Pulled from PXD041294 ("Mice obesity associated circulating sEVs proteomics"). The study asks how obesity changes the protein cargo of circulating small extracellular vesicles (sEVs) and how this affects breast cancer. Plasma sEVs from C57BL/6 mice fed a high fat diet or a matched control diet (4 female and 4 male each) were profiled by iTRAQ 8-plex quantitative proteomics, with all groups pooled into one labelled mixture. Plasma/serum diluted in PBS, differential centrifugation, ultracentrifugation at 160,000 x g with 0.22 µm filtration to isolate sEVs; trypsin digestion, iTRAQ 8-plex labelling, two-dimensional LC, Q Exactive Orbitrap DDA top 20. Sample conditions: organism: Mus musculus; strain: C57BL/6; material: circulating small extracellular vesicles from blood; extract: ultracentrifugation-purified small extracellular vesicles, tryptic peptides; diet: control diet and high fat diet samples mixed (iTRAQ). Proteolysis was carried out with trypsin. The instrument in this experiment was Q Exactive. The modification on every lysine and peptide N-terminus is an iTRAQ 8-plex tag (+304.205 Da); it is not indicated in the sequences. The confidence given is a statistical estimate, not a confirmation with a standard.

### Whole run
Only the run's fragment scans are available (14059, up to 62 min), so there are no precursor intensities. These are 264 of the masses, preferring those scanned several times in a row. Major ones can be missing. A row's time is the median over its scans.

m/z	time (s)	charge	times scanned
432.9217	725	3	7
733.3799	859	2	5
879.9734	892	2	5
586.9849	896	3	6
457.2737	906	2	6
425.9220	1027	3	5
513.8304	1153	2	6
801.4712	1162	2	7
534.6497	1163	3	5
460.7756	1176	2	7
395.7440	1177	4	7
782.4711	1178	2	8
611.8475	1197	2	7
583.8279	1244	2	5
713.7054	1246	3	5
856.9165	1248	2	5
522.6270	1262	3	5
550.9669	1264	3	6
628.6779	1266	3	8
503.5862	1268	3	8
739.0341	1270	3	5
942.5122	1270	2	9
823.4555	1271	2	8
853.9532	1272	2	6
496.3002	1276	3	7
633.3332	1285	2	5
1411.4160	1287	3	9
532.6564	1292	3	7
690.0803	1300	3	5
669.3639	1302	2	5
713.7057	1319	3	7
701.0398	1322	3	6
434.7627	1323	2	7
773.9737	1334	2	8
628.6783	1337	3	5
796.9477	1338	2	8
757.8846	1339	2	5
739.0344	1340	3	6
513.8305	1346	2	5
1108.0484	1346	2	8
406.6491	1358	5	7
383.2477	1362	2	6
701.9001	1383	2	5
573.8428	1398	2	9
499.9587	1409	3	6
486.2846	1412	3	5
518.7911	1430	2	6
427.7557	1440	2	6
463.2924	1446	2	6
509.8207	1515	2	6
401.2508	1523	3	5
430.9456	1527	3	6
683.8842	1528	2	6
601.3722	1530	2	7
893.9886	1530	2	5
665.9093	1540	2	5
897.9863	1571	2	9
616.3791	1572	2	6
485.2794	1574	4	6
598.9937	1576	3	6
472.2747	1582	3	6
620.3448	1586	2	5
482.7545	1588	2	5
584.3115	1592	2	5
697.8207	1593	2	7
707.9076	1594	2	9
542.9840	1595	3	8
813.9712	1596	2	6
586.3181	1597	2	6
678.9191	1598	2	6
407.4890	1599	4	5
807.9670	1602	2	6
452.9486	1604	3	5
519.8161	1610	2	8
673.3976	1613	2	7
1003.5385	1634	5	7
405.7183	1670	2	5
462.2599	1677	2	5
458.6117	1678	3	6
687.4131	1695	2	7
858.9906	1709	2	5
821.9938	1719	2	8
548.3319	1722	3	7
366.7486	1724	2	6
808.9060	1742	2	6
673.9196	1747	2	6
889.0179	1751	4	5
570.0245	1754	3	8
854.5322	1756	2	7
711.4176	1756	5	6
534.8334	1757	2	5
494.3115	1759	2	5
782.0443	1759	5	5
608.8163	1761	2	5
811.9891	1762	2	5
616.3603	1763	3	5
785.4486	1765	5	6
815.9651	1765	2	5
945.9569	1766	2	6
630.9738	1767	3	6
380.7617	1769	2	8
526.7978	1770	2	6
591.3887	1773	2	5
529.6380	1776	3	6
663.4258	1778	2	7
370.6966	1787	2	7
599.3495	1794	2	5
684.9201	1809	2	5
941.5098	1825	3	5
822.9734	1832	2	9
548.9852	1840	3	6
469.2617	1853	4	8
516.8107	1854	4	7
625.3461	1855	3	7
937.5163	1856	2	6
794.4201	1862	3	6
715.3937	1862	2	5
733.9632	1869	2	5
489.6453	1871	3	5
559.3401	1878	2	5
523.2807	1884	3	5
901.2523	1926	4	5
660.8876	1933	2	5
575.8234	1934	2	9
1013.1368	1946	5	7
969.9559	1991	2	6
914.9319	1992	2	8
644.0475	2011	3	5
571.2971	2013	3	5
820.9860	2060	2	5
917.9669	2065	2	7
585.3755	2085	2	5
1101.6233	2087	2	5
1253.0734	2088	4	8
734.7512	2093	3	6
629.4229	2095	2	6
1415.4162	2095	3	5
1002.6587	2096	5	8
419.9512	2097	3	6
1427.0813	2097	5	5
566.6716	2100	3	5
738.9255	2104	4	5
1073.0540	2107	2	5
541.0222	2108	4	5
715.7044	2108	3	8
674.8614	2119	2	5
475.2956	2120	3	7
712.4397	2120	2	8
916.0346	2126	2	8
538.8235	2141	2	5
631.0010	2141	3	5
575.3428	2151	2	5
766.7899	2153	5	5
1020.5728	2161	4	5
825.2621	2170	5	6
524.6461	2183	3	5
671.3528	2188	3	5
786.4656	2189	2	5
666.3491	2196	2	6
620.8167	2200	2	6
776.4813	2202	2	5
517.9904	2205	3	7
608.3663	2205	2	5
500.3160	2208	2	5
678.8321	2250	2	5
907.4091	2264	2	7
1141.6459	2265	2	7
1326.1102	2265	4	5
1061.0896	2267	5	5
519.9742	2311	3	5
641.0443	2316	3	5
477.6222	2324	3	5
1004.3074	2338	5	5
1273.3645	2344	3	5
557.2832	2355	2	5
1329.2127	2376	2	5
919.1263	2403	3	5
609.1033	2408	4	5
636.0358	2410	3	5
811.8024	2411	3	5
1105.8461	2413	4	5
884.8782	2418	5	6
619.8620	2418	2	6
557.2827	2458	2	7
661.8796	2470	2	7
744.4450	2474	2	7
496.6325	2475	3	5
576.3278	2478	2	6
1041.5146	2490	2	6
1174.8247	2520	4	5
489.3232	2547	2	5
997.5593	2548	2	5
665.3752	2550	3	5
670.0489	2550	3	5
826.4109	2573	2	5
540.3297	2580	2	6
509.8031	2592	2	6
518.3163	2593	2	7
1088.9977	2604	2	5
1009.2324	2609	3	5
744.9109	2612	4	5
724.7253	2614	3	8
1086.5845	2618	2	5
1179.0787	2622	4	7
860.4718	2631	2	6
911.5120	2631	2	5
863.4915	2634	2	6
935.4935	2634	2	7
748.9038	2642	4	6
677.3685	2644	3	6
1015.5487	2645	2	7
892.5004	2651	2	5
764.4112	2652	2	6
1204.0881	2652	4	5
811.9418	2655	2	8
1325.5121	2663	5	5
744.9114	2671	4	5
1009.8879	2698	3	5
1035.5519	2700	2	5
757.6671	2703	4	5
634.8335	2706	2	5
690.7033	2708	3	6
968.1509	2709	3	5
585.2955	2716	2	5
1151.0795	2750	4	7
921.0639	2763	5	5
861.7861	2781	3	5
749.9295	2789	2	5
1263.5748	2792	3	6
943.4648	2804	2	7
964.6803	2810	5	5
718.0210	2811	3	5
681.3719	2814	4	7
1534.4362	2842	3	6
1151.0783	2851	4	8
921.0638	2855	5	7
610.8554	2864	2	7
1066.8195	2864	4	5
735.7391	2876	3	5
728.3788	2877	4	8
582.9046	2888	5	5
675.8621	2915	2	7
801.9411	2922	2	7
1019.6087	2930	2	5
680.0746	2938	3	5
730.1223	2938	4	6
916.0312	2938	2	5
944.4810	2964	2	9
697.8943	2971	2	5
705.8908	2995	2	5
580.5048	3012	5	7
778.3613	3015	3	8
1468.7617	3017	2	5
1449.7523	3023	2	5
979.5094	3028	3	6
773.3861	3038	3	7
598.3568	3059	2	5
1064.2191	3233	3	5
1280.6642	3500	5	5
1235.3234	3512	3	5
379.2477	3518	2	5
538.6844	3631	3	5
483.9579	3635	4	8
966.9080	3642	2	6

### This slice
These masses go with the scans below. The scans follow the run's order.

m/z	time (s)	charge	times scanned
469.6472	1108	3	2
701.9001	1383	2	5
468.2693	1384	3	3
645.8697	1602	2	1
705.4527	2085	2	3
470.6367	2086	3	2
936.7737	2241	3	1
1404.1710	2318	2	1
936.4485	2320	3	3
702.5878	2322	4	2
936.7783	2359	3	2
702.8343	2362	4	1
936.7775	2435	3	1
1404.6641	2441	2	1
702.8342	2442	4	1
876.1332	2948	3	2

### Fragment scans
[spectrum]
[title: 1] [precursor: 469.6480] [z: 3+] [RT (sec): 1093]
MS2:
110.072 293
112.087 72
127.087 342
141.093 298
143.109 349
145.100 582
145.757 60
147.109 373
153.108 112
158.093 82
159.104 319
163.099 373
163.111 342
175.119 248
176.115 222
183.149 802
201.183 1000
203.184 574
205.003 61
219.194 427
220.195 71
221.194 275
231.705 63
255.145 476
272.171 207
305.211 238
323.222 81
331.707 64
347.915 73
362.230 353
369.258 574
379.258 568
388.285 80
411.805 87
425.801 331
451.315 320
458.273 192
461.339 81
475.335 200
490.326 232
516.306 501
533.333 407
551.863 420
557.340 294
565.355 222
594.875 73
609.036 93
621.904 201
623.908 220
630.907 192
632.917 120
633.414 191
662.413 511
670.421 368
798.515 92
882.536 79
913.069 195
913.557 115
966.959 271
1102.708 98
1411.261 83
Peptide: KLVVSPR (prob. 98%)
Identified fragments: b1^2+ at 369.258; y2-NH3 at 255.145; y6 at 670.421; b2^2+ at 425.801; y5 at 557.340; y1 at 175.119; whole tag at 305.211; y2 at 272.171; b3^2+ at 475.335; y4 at 458.273; y1-NH3 at 158.093; R-NH3 immonium at 112.087

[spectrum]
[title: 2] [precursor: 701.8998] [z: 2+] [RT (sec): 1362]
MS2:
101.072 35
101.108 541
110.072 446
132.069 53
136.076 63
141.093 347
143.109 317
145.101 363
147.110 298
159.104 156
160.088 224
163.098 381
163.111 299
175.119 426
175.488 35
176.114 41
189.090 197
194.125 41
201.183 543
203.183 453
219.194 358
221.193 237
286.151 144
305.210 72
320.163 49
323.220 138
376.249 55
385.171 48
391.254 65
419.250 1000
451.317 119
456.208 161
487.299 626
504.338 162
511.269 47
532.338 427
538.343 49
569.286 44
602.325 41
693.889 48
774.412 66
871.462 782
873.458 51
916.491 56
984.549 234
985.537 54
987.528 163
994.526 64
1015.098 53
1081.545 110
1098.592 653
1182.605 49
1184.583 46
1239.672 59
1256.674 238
Peptide: NLPATDAIQR (prob. 99%)
Identified fragments: b1 at 419.250; y8 at 871.462; y4 at 487.299; b2 at 532.338; y1 at 175.119; y9 at 984.549; b7 at 987.528; a2 at 504.338; internal PATDA at 456.208; y2-NH3 at 286.151; whole tag at 305.210; y7 at 774.412; a1 at 391.254; b6 at 916.491; internal PATD at 385.171; y5 at 602.325; Q immonium at 101.072

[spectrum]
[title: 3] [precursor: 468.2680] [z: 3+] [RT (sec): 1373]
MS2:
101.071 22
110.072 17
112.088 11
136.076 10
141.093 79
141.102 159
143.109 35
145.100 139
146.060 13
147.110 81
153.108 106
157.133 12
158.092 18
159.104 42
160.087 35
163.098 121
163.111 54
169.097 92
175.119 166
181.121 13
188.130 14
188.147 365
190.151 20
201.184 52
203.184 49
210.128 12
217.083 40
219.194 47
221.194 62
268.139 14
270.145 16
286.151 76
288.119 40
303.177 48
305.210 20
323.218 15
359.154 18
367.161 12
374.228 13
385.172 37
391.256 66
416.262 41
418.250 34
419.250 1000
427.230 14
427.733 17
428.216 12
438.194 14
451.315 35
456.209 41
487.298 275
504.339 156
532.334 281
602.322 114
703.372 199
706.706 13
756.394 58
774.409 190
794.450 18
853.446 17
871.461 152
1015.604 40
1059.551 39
The same neutral mass as scan 2, in a different charge state and at about the same time. The peaks in common include scan 2's b1, b2, y1, y4, y5, y7 and y8.
Peptide: NLPATDAIQR (prob. 99%)
Identified fragments: b1 at 419.250; b2 at 532.334; y4 at 487.298; y6 at 703.372; y7 at 774.409; y1 at 175.119; internal PA-CO at 141.102; a2 at 504.339; y8 at 871.461; y5 at 602.322; internal PA at 169.097; y2-NH3 at 286.151; a1 at 391.256; y7-H2O at 756.394; y2 at 303.177; internal PATDA at 456.209; y3 at 416.262; internal ATD at 288.119; internal TD at 217.083; internal PATD at 385.172; Q immonium at 101.071; whole tag at 305.210; y1-NH3 at 158.092; internal ATDA at 359.154; y8-H2O at 853.446; internal PAT at 270.145; y8-H2O^2+ at 427.230; internal DAIQ at 428.216; R-NH3 immonium at 112.088

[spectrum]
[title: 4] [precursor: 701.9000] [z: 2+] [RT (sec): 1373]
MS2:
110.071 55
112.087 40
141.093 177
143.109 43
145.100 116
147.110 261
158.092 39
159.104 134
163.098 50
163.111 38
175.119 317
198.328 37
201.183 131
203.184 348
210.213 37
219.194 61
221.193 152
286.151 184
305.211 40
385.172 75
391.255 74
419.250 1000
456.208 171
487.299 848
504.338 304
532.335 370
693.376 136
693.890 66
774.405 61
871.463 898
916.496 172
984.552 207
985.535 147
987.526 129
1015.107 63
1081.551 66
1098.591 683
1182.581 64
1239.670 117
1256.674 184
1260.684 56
The same precursor as scan 2 and at about the same time. Recurring here: that scan's b2, b6, b7, y1, y4, y7, y8 and y9.
Peptide: NLPATDAIQR (prob. 99%)
Identified fragments: b1 at 419.250; y8 at 871.463; y4 at 487.299; b2 at 532.335; y1 at 175.119; a2 at 504.338; y9 at 984.552; y2-NH3 at 286.151; b6 at 916.496; internal PATDA at 456.208; parent-NH3^2+ at 693.376; b7 at 987.526; internal PATD at 385.172; a1 at 391.255; y7 at 774.405; whole tag at 305.211; R-NH3 immonium at 112.087; y1-NH3 at 158.092

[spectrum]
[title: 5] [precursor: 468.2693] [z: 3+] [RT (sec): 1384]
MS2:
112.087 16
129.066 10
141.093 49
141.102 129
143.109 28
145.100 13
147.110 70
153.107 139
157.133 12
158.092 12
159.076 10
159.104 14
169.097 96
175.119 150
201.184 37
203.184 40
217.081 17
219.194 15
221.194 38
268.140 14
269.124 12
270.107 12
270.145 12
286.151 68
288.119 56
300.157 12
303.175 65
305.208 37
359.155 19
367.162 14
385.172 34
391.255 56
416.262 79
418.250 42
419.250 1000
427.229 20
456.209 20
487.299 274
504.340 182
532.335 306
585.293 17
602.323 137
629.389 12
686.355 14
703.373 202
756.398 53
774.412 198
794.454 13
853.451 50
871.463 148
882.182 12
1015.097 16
Same neutral mass as scan 4, at another charge and at about the same time. The peaks in common include scan 4's b1, b2, y1, y4, y7 and y8.
Peptide: NLPATDAIQR (prob. 99%)
Identified fragments: b1 at 419.250; b2 at 532.335; y4 at 487.299; y6 at 703.373; y7 at 774.412; a2 at 504.340; y1 at 175.119; y8 at 871.463; y5 at 602.323; internal PA-CO at 141.102; internal PA at 169.097; y3 at 416.262; y2-NH3 at 286.151; y2 at 303.175; internal ATD at 288.119; a1 at 391.255; y7-H2O at 756.398; y8-H2O at 853.451; internal PATD at 385.172; internal PATDA at 456.209; y8-H2O^2+ at 427.229; internal ATDA at 359.155; internal TD at 217.081; y5-NH3 at 585.293; R-NH3 immonium at 112.087; y6-NH3 at 686.355; b3 at 629.389; y1-NH3 at 158.092; internal ATD-H2O at 270.107; internal DAI at 300.157; internal PAT at 270.145

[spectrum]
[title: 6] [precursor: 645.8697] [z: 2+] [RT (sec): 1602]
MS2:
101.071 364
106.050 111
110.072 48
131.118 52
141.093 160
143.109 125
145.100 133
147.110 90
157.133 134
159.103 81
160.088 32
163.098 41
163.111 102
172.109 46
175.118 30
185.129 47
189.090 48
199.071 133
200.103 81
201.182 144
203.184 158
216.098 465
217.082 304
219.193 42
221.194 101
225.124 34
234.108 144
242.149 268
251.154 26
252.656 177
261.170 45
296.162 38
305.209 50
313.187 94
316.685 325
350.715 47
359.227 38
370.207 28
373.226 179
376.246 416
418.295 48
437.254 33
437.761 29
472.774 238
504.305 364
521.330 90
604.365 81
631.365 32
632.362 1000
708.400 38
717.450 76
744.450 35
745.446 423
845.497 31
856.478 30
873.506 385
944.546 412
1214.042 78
Peptide: AQQIQALQS (prob. 99%)
Identified fragments: b3 at 632.362; y2-H2O at 216.098; b4 at 745.446; b1 at 376.246; b6 at 944.546; b5 at 873.506; b2 at 504.305; Q immonium at 101.071; y2-NH3 at 217.082; internal QI at 242.149; y2 at 234.108; internal AL-CO at 157.133; y1 at 106.050; internal IQA at 313.187; internal QA at 200.103; a3 at 604.365; a4 at 717.450; whole tag at 305.209; internal AL at 185.129; internal QA-CO at 172.109; b5-NH3 at 856.478; internal QQI at 370.207

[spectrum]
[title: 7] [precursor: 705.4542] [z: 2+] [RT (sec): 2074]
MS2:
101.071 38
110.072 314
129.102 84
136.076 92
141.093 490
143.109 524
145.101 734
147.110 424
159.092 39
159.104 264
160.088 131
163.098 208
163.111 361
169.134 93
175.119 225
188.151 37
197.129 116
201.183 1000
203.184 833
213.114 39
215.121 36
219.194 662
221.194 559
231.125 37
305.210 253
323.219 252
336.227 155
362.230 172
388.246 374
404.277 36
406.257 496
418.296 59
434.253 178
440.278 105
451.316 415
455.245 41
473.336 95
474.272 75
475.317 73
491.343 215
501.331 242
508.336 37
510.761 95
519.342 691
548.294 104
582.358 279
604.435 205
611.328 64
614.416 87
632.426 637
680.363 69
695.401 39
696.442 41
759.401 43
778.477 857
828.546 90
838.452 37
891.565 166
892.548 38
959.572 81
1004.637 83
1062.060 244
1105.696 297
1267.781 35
Peptide: TLLPVMK (prob. 98%)
Identified fragments: y4 at 778.477; b2 at 519.342; b3 at 632.426; b1 at 406.257; y1 at 451.316; y2 at 582.358; whole tag at 305.210; b2-H2O at 501.331; a2 at 491.343; a3 at 604.435; y5 at 891.565; b5 at 828.546; b3-H2O at 614.416; y6 at 1004.637; parent-H2O^2+ at 696.442

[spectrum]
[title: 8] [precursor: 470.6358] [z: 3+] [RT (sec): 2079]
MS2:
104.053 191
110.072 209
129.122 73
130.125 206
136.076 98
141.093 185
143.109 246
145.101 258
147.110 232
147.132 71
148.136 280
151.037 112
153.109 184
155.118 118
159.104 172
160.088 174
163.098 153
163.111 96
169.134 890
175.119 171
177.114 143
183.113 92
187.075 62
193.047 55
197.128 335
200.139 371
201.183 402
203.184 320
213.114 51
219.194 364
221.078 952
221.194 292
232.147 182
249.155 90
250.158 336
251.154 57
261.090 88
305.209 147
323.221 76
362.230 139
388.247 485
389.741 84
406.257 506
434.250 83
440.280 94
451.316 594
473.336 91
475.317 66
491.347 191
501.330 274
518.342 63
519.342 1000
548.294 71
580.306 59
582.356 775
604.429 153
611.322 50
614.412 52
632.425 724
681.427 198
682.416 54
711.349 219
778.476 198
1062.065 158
Same neutral mass as scan 7, in a different charge state and at about the same time. The peaks in common include that scan's b1, b2, b3, y1, y2 and y4.
Peptide: TLLPVMK (prob. 99%)
Identified fragments: b2 at 519.342; y2 at 582.356; b3 at 632.425; y1 at 451.316; b1 at 406.257; b2-H2O at 501.330; y3 at 681.427; y4 at 778.476; M immonium at 104.053; a2 at 491.347; a3 at 604.429; whole tag at 305.209; y4^2+ at 389.741; b3-H2O at 614.412

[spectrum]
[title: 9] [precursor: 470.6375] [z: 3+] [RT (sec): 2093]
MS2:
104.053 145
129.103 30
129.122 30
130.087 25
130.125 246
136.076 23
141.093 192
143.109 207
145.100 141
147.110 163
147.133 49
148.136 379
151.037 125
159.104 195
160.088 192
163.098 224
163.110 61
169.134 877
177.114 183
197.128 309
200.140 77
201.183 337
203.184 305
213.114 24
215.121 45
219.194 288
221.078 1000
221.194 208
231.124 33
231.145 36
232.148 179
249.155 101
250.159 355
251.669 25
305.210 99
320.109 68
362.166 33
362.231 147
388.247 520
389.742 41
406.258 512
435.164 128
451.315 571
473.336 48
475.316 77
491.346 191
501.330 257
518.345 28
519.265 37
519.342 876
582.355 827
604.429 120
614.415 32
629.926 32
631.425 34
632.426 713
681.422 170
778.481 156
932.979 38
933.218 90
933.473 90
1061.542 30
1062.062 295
The same neutral mass as scan 7, in a different charge state and at about the same time. The peaks in common include scan 7's b1, b2, b3, y1, y2 and y4.
Peptide: TLLPVMK (prob. 99%)
Identified fragments: b2 at 519.342; y2 at 582.355; b3 at 632.426; y1 at 451.315; b1 at 406.258; b2-H2O at 501.330; a2 at 491.346; y3 at 681.422; y4 at 778.481; M immonium at 104.053; a3 at 604.429; whole tag at 305.210; y4^2+ at 389.742; b3-H2O at 614.415

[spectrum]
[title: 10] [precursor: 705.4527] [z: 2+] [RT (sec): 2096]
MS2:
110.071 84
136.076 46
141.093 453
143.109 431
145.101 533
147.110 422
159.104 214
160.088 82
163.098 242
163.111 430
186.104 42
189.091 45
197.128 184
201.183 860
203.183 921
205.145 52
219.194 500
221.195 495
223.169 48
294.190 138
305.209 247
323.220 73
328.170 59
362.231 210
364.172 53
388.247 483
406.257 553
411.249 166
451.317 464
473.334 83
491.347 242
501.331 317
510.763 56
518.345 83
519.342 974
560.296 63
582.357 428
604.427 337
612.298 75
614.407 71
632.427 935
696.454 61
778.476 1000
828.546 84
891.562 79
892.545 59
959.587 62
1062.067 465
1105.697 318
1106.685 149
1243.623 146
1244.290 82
Same neutral mass as scan 9, at another charge and at about the same time. Shared peaks include that scan's b1, b2, b3, y1, y2 and y4.
Peptide: TLLPVMK (prob. 95%)
Identified fragments: y4 at 778.476; b2 at 519.342; b3 at 632.427; b1 at 406.257; y1 at 451.317; y2 at 582.357; a3 at 604.427; b2-H2O at 501.331; whole tag at 305.209; a2 at 491.347; b5 at 828.546; y5 at 891.562; b6 at 959.587; internal PVM at 328.170

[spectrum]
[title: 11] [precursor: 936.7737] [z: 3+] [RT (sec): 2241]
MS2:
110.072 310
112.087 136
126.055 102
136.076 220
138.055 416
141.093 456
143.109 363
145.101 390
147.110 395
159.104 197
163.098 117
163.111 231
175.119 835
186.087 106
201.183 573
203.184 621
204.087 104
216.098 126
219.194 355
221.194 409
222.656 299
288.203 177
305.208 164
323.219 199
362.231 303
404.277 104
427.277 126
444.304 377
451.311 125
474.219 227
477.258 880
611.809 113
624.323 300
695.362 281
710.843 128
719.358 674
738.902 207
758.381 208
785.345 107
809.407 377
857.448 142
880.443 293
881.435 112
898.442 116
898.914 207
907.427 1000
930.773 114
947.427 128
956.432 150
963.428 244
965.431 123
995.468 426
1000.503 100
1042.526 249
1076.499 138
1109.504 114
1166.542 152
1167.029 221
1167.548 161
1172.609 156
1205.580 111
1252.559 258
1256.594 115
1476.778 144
Peptide: GDFANAN[+0.9840]NFDNTYGQVSEDLRR (prob. 99%)
Identified fragments: y15^2+ at 907.427; b2 at 477.258; y1 at 175.119; y12^2+ at 719.358; b7 at 995.468; y3 at 444.304; b5 at 809.407; b1 at 362.231; b3 at 624.323; y3^2+ at 222.656; b6 at 880.443; b4 at 695.362; y9-NH3 at 1042.526; Y immonium at 136.076; y6-NH3 at 758.381; y15-NH3^2+ at 898.914; y20^2+ at 1166.542; y16-NH3^2+ at 956.432; y7-NH3 at 857.448; R-NH3 immonium at 112.087; y12-NH3^2+ at 710.843; internal NT at 216.098; y3-NH3 at 427.277; b9 at 1256.594; parent-H2O^3+ at 930.773; b8 at 1109.504; y10^2+ at 611.809; y10-NH3 at 1205.580; internal AN at 186.087

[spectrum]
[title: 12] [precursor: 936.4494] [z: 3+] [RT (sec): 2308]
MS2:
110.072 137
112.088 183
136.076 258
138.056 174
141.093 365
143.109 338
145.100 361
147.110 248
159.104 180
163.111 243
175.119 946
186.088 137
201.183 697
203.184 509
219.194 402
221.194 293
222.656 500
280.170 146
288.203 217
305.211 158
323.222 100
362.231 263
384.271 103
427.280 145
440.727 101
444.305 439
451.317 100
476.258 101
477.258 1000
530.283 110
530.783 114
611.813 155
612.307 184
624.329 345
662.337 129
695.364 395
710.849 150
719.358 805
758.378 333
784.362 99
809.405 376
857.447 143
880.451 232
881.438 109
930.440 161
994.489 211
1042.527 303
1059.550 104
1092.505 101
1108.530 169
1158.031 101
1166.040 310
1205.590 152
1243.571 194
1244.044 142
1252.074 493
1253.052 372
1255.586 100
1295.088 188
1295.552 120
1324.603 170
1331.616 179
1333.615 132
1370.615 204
Relative to scan 11, the neutral mass is about 0.97 Da lighter. The peaks in common include scan 11's b4, b5, b6, y1, y3, y3^2+, y10^2+ and y12^2+. Shifted by that mass, divided by the ion's charge: scan 11's b7 to 994.489, b8 to 1108.530, y20^2+ to 1166.040.
Peptide: GDFANANNFDNTYGQVSEDLRR (prob. 99%)
Identified fragments: b2 at 477.258; y1 at 175.119; y12^2+ at 719.358; y3^2+ at 222.656; y3 at 444.305; b4 at 695.364; b5 at 809.405; b3 at 624.329; y6-NH3 at 758.378; y20^2+ at 1166.040; y9-NH3 at 1042.527; b1 at 362.231; Y immonium at 136.076; b6 at 880.451; b7 at 994.489; b10 at 1370.615; R-NH3 immonium at 112.088; b8 at 1108.530; parent-H2O^3+ at 930.440; whole tag at 305.211; y10^2+ at 611.813; y10-NH3 at 1205.590; y12-NH3^2+ at 710.849; y4^2+ at 280.170; y3-NH3 at 427.280; y7-NH3 at 857.447; internal AN at 186.088; y11^2+ at 662.337; y9^2+ M+1 at 530.783; y9^2+ at 530.283; y9 at 1059.550; y19^2+ at 1092.505; b9 at 1255.586

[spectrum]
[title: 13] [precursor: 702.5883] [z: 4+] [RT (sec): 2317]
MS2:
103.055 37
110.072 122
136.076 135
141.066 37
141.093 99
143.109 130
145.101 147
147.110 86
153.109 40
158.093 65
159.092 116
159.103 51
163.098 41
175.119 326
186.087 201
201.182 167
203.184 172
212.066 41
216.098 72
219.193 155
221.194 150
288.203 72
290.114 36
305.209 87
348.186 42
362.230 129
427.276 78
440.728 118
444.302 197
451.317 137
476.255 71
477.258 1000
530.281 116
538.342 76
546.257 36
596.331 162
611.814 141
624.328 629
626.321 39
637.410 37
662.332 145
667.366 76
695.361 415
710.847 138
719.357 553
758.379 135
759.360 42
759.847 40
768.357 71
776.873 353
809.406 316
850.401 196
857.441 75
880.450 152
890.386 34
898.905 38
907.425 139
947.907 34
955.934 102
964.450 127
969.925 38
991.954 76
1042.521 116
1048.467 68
The same neutral mass as scan 12, at another charge and at about the same time. Recurring here: that scan's b5, b6, y1, y3, y9^2+, y10^2+, y11^2+ and y12^2+.
Peptide: GDFANANNFDNTYGQVSEDLRR (prob. 99%)
Identified fragments: b2 at 477.258; b3 at 624.328; y12^2+ at 719.357; b4 at 695.361; y13^2+ at 776.873; y1 at 175.119; b5 at 809.406; internal AN at 186.087; y3 at 444.302; y14^2+ at 850.401; a3 at 596.331; b6 at 880.450; y11^2+ at 662.332; y10^2+ at 611.814; y15^2+ at 907.425; y12-NH3^2+ at 710.847; Y immonium at 136.076; y6-NH3 at 758.379; b1 at 362.230; y16^2+ at 964.450; y9^2+ at 530.281; y9-NH3 at 1042.521; y16-NH3^2+ at 955.934; y3-NH3 at 427.276; a4 at 667.366; y7-NH3 at 857.441; internal NT at 216.098; y13-NH3^2+ at 768.357; y18-NH3^2+ at 1048.467; y1-NH3 at 158.093; y15-NH3^2+ at 898.905

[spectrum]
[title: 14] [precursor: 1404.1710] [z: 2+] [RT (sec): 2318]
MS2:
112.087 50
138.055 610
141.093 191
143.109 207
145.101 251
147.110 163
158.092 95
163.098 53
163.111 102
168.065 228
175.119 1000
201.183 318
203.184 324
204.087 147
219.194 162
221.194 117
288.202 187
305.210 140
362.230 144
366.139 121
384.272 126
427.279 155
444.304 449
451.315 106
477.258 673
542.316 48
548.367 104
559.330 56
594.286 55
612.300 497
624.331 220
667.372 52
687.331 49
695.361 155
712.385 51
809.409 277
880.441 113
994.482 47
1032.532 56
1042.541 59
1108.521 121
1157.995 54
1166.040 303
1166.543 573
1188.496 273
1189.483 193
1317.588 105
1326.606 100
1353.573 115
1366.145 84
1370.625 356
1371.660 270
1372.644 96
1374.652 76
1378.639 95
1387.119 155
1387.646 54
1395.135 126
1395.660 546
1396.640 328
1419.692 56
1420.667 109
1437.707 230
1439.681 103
The same neutral mass as scan 12, at another charge and at about the same time. Recurring here: that scan's b5, b6, b7, b8, b10, y1, y3 and y20^2+.
Peptide: GDFANANNFDNTYGQVSEDLRR (prob. 99%)
Identified fragments: y1 at 175.119; b2 at 477.258; y20^2+ M+1 at 1166.543; parent-NH3^2+ at 1395.660; y3 at 444.304; b10 at 1370.625; y20^2+ at 1166.040; b5 at 809.409; y12 at 1437.707; b3 at 624.331; y3-NH3 at 427.279; b4 at 695.361; b1 at 362.230; whole tag at 305.210; b8 at 1108.521; b6 at 880.441; y12-NH3 at 1420.667; y1-NH3 at 158.092; y9-NH3 at 1042.541; y12-H2O at 1419.692; y4 at 559.330; a4 at 667.372; R-NH3 immonium at 112.087; b7 at 994.482

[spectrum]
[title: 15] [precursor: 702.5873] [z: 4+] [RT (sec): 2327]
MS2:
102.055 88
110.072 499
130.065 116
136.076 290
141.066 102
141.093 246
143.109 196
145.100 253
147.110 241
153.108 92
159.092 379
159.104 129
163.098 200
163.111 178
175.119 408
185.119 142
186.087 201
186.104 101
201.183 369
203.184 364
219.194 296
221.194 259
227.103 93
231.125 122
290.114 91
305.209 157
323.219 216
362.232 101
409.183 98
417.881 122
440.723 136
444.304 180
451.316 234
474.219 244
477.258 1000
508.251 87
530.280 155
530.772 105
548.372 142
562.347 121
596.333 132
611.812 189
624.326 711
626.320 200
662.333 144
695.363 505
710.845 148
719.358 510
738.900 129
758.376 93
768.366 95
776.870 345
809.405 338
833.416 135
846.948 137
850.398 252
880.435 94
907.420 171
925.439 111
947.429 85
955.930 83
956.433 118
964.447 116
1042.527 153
The same precursor as scan 13 and at about the same time. Recurring here: that scan's y9^2+, y10^2+, y11^2+, y12^2+, y13^2+, y14^2+, y15^2+ and y16^2+.
Peptide: GDFANANNFDNTYGQVSEDLRR (prob. 99%)
Identified fragments: b2 at 477.258; b3 at 624.326; y12^2+ at 719.358; b4 at 695.363; y1 at 175.119; y13^2+ at 776.870; b5 at 809.405; Y immonium at 136.076; y14^2+ at 850.398; internal AN at 186.087; y10^2+ at 611.812; y3 at 444.304; y15^2+ at 907.420; whole tag at 305.209; y9^2+ at 530.280; y9-NH3 at 1042.527; y12-NH3^2+ at 710.845; y11^2+ at 662.333; a3 at 596.333; y16-NH3^2+ M+1 at 956.433; y16^2+ at 964.447; b1 at 362.232; y13-NH3^2+ at 768.366; b6 at 880.435; y6-NH3 at 758.376; E immonium at 102.055; y16-NH3^2+ at 955.930

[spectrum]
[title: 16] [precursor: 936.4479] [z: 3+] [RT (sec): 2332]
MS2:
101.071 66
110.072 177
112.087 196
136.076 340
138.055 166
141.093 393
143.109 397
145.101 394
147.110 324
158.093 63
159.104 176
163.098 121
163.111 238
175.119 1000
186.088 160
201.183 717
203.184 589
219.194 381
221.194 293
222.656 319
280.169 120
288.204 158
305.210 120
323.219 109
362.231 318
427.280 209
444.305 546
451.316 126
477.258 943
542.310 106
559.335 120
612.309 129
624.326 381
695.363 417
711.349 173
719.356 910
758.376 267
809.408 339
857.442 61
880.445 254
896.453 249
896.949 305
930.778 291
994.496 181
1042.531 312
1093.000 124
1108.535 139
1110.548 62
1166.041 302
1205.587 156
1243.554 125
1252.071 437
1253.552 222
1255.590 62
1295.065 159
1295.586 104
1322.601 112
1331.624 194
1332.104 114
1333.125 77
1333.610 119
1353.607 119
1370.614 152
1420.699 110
The same neutral mass as scan 15, at another charge and at about the same time. Shared peaks include that scan's b2, b3, b4, b5, b6, y1, y3 and y12^2+.
Peptide: GDFANANNFDNTYGQVSEDLRR (prob. 99%)
Identified fragments: y1 at 175.119; b2 at 477.258; y12^2+ at 719.356; y3 at 444.305; b4 at 695.363; b3 at 624.326; Y immonium at 136.076; b5 at 809.408; y3^2+ at 222.656; b1 at 362.231; y9-NH3 at 1042.531; y20^2+ at 1166.041; parent-NH3^3+ at 930.778; y6-NH3 at 758.376; b6 at 880.445; y3-NH3 at 427.280; R-NH3 immonium at 112.087; b7 at 994.496; internal AN at 186.088; y10-NH3 at 1205.587; b10 at 1370.614; b8 at 1108.535; y4^2+ at 280.169; whole tag at 305.210; y4 at 559.335; b10-NH3 at 1353.607; y12-NH3 at 1420.699; y4-NH3 at 542.310; Q immonium at 101.071; y1-NH3 at 158.093; b9 at 1255.590; y7-NH3 at 857.442

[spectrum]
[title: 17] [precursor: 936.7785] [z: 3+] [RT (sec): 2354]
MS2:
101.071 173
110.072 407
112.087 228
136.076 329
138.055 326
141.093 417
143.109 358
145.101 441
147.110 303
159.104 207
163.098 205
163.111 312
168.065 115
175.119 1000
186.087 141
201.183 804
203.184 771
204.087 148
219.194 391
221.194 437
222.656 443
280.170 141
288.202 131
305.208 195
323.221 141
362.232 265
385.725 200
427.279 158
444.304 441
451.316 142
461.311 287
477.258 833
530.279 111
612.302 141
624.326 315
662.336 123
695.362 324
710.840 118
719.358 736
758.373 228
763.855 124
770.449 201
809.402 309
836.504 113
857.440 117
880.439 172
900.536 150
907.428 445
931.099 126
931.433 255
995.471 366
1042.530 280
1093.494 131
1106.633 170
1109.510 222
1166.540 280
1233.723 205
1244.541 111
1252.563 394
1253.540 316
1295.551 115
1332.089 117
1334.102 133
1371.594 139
The same precursor as scan 11, but 2 min later. The peaks in common include scan 11's b7, b8, y1, y3, y3^2+, y12^2+, y15^2+ and y20^2+.
Peptide: GDFANAN[+0.9840]NFDNTYGQVSEDLRR (prob. 99%)
Identified fragments: y1 at 175.119; b2 at 477.258; y12^2+ at 719.358; y15^2+ at 907.428; y3^2+ at 222.656; y3 at 444.304; b7 at 995.471; Y immonium at 136.076; b4 at 695.362; b3 at 624.326; b5 at 809.402; y9-NH3 at 1042.530; y20^2+ at 1166.540; b1 at 362.232; parent-NH3^3+ M+1 at 931.433; y6-NH3 at 758.373; R-NH3 immonium at 112.087; b8 at 1109.510; Q immonium at 101.071; b6 at 880.439; y3-NH3 at 427.279; internal AN at 186.087; y4^2+ at 280.170; b10 at 1371.594; parent-NH3^3+ at 931.099; y11^2+ at 662.336; y12-NH3^2+ at 710.840; y7-NH3 at 857.440; y9^2+ at 530.279

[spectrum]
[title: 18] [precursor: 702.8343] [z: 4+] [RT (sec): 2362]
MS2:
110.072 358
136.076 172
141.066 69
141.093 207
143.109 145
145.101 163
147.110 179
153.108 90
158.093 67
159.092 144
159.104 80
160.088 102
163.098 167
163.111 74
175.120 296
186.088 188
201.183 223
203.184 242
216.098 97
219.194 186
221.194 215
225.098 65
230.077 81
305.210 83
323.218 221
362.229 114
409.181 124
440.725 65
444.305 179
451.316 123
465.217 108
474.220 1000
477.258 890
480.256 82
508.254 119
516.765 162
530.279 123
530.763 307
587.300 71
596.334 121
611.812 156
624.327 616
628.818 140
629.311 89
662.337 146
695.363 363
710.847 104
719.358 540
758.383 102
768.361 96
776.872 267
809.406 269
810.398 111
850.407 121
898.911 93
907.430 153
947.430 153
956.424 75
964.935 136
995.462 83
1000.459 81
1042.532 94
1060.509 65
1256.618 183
Same neutral mass as scan 17, in a different charge state and at about the same time. The peaks in common include that scan's b5, b7, y1, y3, y9^2+, y11^2+, y12^2+ and y15^2+.
Peptide: GDFANAN[+0.9840]NFDNTYGQVSEDLRR (prob. 95%)
Identified fragments: b2 at 477.258; b3 at 624.327; y12^2+ at 719.358; b4 at 695.363; y1 at 175.120; b5 at 809.406; y13^2+ at 776.872; internal AN at 186.088; y3 at 444.305; Y immonium at 136.076; y10^2+ at 611.812; y15^2+ at 907.430; y11^2+ at 662.337; y16^2+ at 964.935; y9^2+ at 530.279; a3 at 596.334; y14^2+ at 850.407; b1 at 362.229; y12-NH3^2+ at 710.847; y6-NH3 at 758.383; internal NT at 216.098; y13-NH3^2+ at 768.361; y9-NH3 at 1042.532; y15-NH3^2+ at 898.911; b7 at 995.462; whole tag at 305.210; y17^2+ at 1000.459; internal N[+0.9840]N at 230.077; y16-NH3^2+ at 956.424; y1-NH3 at 158.093

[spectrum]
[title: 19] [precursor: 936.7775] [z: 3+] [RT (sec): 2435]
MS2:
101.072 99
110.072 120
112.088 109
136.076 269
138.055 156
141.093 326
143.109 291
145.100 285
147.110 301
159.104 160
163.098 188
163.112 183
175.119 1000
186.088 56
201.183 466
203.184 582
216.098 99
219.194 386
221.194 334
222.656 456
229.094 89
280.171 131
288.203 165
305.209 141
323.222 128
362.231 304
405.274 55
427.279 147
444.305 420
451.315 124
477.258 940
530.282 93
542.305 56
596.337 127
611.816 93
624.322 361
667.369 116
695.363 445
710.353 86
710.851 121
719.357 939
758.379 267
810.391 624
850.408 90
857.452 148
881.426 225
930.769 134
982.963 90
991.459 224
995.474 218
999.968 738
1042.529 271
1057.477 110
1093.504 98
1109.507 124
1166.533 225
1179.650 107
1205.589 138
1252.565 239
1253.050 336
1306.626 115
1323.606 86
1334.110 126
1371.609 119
The same neutral mass as scan 18, at another charge. A modification may sit on another residue here, which would move the fragments between the two sites. The peaks in common include that scan's b4, b7, y1, y3, y9^2+, y10^2+, y12^2+ and y14^2+.
Peptide: GDFAN[+0.9840]ANNFDNTYGQVSEDLRR (prob. 99%)
Identified fragments: y1 at 175.119; b2 at 477.258; y12^2+ at 719.357; y17^2+ at 999.968; b5 at 810.391; y3^2+ at 222.656; b4 at 695.363; y3 at 444.305; b3 at 624.322; b1 at 362.231; y9-NH3 at 1042.529; Y immonium at 136.076; y6-NH3 at 758.379; b6 at 881.426; y20^2+ at 1166.533; y17-NH3^2+ at 991.459; b7 at 995.474; y7-NH3 at 857.452; y3-NH3 at 427.279; y10-NH3 at 1205.589; parent-H2O^3+ at 930.769; y4^2+ at 280.171; a3 at 596.337; b8 at 1109.507; y12-NH3^2+ at 710.851; b10 at 1371.609; a4 at 667.369; y11-NH3 at 1306.626; y18^2+ at 1057.477; R-NH3 immonium at 112.088; Q immonium at 101.072; internal NT at 216.098; y10^2+ at 611.816; y9^2+ at 530.282; y14^2+ at 850.408; internal NN at 229.094; y12-H2O^2+ at 710.353; internal AN at 186.088; y4-NH3 at 542.305

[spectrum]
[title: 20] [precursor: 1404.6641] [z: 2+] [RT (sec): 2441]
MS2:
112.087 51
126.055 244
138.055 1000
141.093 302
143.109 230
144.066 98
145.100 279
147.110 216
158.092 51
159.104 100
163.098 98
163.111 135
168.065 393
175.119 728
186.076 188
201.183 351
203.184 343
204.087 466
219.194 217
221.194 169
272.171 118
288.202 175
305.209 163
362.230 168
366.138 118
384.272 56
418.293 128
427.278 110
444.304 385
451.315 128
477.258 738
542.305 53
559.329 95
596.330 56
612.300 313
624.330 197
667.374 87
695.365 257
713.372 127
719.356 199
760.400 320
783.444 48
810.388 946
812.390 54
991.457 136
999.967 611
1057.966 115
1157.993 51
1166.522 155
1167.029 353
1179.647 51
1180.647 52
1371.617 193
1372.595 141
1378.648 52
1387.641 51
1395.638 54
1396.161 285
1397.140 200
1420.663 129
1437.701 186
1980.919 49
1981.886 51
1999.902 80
The same neutral mass as scan 17, at another charge. A modification may sit on another residue here, which would move the fragments between the two sites. Recurring here: scan 17's b2, b3, b4, b10, y1, y3, y12^2+ and y20^2+.
Peptide: GDFAN[+0.9840]ANNFDNTYGQVSEDLRR (prob. 90%)
Identified fragments: b5 at 810.388; b2 at 477.258; y1 at 175.119; y17^2+ at 999.967; y3 at 444.304; y20^2+ M+1 at 1167.029; parent-NH3^2+ at 1396.161; b4 at 695.365; y12^2+ at 719.356; b3 at 624.330; b10 at 1371.617; y12 at 1437.701; b1 at 362.230; whole tag at 305.209; y20^2+ at 1166.522; y17-NH3^2+ at 991.457; y12-NH3 at 1420.663; y3-NH3 at 427.278; y4 at 559.329; a4 at 667.374; a3 at 596.330; parent-H2O^2+ at 1395.638; y4-NH3 at 542.305; y1-NH3 at 158.092; y17-NH3 at 1981.886; R-NH3 immonium at 112.087; y17-H2O at 1980.919

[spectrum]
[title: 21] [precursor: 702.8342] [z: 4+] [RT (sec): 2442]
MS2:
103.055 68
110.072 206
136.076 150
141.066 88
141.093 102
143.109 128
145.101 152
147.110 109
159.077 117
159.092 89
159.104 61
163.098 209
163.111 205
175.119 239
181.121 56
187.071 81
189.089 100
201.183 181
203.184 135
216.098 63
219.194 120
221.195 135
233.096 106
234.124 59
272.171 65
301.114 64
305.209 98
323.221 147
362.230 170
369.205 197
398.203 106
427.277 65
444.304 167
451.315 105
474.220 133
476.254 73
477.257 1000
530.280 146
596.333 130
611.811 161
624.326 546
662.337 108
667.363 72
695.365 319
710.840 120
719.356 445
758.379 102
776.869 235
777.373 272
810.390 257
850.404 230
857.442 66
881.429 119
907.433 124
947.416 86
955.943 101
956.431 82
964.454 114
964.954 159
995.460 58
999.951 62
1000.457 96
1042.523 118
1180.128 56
Same precursor as scan 18. A modification may sit on another residue here, which would move the fragments between the two sites. The peaks in common include that scan's y3, y9^2+, y10^2+, y11^2+, y12^2+, y13^2+, y14^2+ and y15^2+.
Peptide: GDFAN[+0.9840]ANNFDNTYGQVSEDLRR (prob. 98%)
Identified fragments: b2 at 477.257; b3 at 624.326; y12^2+ at 719.356; b4 at 695.365; y13^2+ M+1 at 777.373; b5 at 810.390; y1 at 175.119; y13^2+ at 776.869; y14^2+ at 850.404; b1 at 362.230; y3 at 444.304; y10^2+ at 611.811; y16^2+ M+1 at 964.954; Y immonium at 136.076; y9^2+ at 530.280; a3 at 596.333; y15^2+ at 907.433; y12-NH3^2+ at 710.840; b6 at 881.429; y9-NH3 at 1042.523; internal AN[+0.9840]-CO at 159.077; y16^2+ at 964.454; y11^2+ at 662.337; y6-NH3 at 758.379; y16-NH3^2+ at 955.943; y17^2+ M+1 at 1000.457; internal AN[+0.9840] at 187.071; y7-NH3 at 857.442; y3-NH3 at 427.277; internal N[+0.9840]AN at 301.114; internal NT at 216.098; y17^2+ at 999.951; b7 at 995.460

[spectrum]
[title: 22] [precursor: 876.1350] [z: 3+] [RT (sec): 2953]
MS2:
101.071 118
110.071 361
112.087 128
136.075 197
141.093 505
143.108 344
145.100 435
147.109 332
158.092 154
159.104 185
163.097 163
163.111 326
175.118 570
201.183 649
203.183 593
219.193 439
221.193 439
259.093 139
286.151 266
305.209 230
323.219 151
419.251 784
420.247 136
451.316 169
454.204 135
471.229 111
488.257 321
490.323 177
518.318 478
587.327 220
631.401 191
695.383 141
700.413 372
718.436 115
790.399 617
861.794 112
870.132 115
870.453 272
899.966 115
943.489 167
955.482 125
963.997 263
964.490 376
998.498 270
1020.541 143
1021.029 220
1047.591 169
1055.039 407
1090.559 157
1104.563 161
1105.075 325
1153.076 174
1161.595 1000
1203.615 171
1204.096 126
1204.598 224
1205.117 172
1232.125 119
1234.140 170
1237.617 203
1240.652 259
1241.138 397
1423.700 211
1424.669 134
Peptide: NVLSLTDRGEFFNELVGQQR (prob. 99%)
Identified fragments: b1 at 419.251; y13^2+ at 790.399; y1 at 175.118; b2 at 518.318; y18^2+ at 1055.039; y6 at 700.413; y4 at 488.257; parent-NH3^3+ at 870.453; y17^2+ at 998.498; y2-NH3 at 286.151; b14^2+ at 963.997; whole tag at 305.209; y5 at 587.327; y12 at 1423.700; y10 at 1237.617; b3 at 631.401; a2 at 490.323; b7 at 1047.591; y8 at 943.489; y19^2+ at 1104.563; y9 at 1090.559; y1-NH3 at 158.092; b15^2+ at 1020.541; b10^2+ at 695.383; R-NH3 immonium at 112.087; b14-NH3^2+ at 955.482; Q immonium at 101.071; b4 at 718.436; parent-H2O^3+ at 870.132; y4-NH3 at 471.229

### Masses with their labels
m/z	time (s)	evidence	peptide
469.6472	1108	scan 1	KLVVSPR
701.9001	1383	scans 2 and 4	NLPATDAIQR
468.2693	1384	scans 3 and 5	NLPATDAIQR
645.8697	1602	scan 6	AQQIQALQS
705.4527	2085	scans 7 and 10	TLLPVMK
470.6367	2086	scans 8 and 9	TLLPVMK
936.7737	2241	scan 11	GDFANAN[+0.9840]NFDNTYGQVSEDLRR
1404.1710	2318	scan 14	GDFANANNFDNTYGQVSEDLRR
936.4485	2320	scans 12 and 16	GDFANANNFDNTYGQVSEDLRR
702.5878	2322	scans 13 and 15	GDFANANNFDNTYGQVSEDLRR
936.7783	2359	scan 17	GDFANAN[+0.9840]NFDNTYGQVSEDLRR
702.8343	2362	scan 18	GDFANAN[+0.9840]NFDNTYGQVSEDLRR
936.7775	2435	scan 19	GDFAN[+0.9840]ANNFDNTYGQVSEDLRR
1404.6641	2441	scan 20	GDFAN[+0.9840]ANNFDNTYGQVSEDLRR
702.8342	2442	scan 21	GDFAN[+0.9840]ANNFDNTYGQVSEDLRR
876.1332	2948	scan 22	NVLSLTDRGEFFNELVGQQR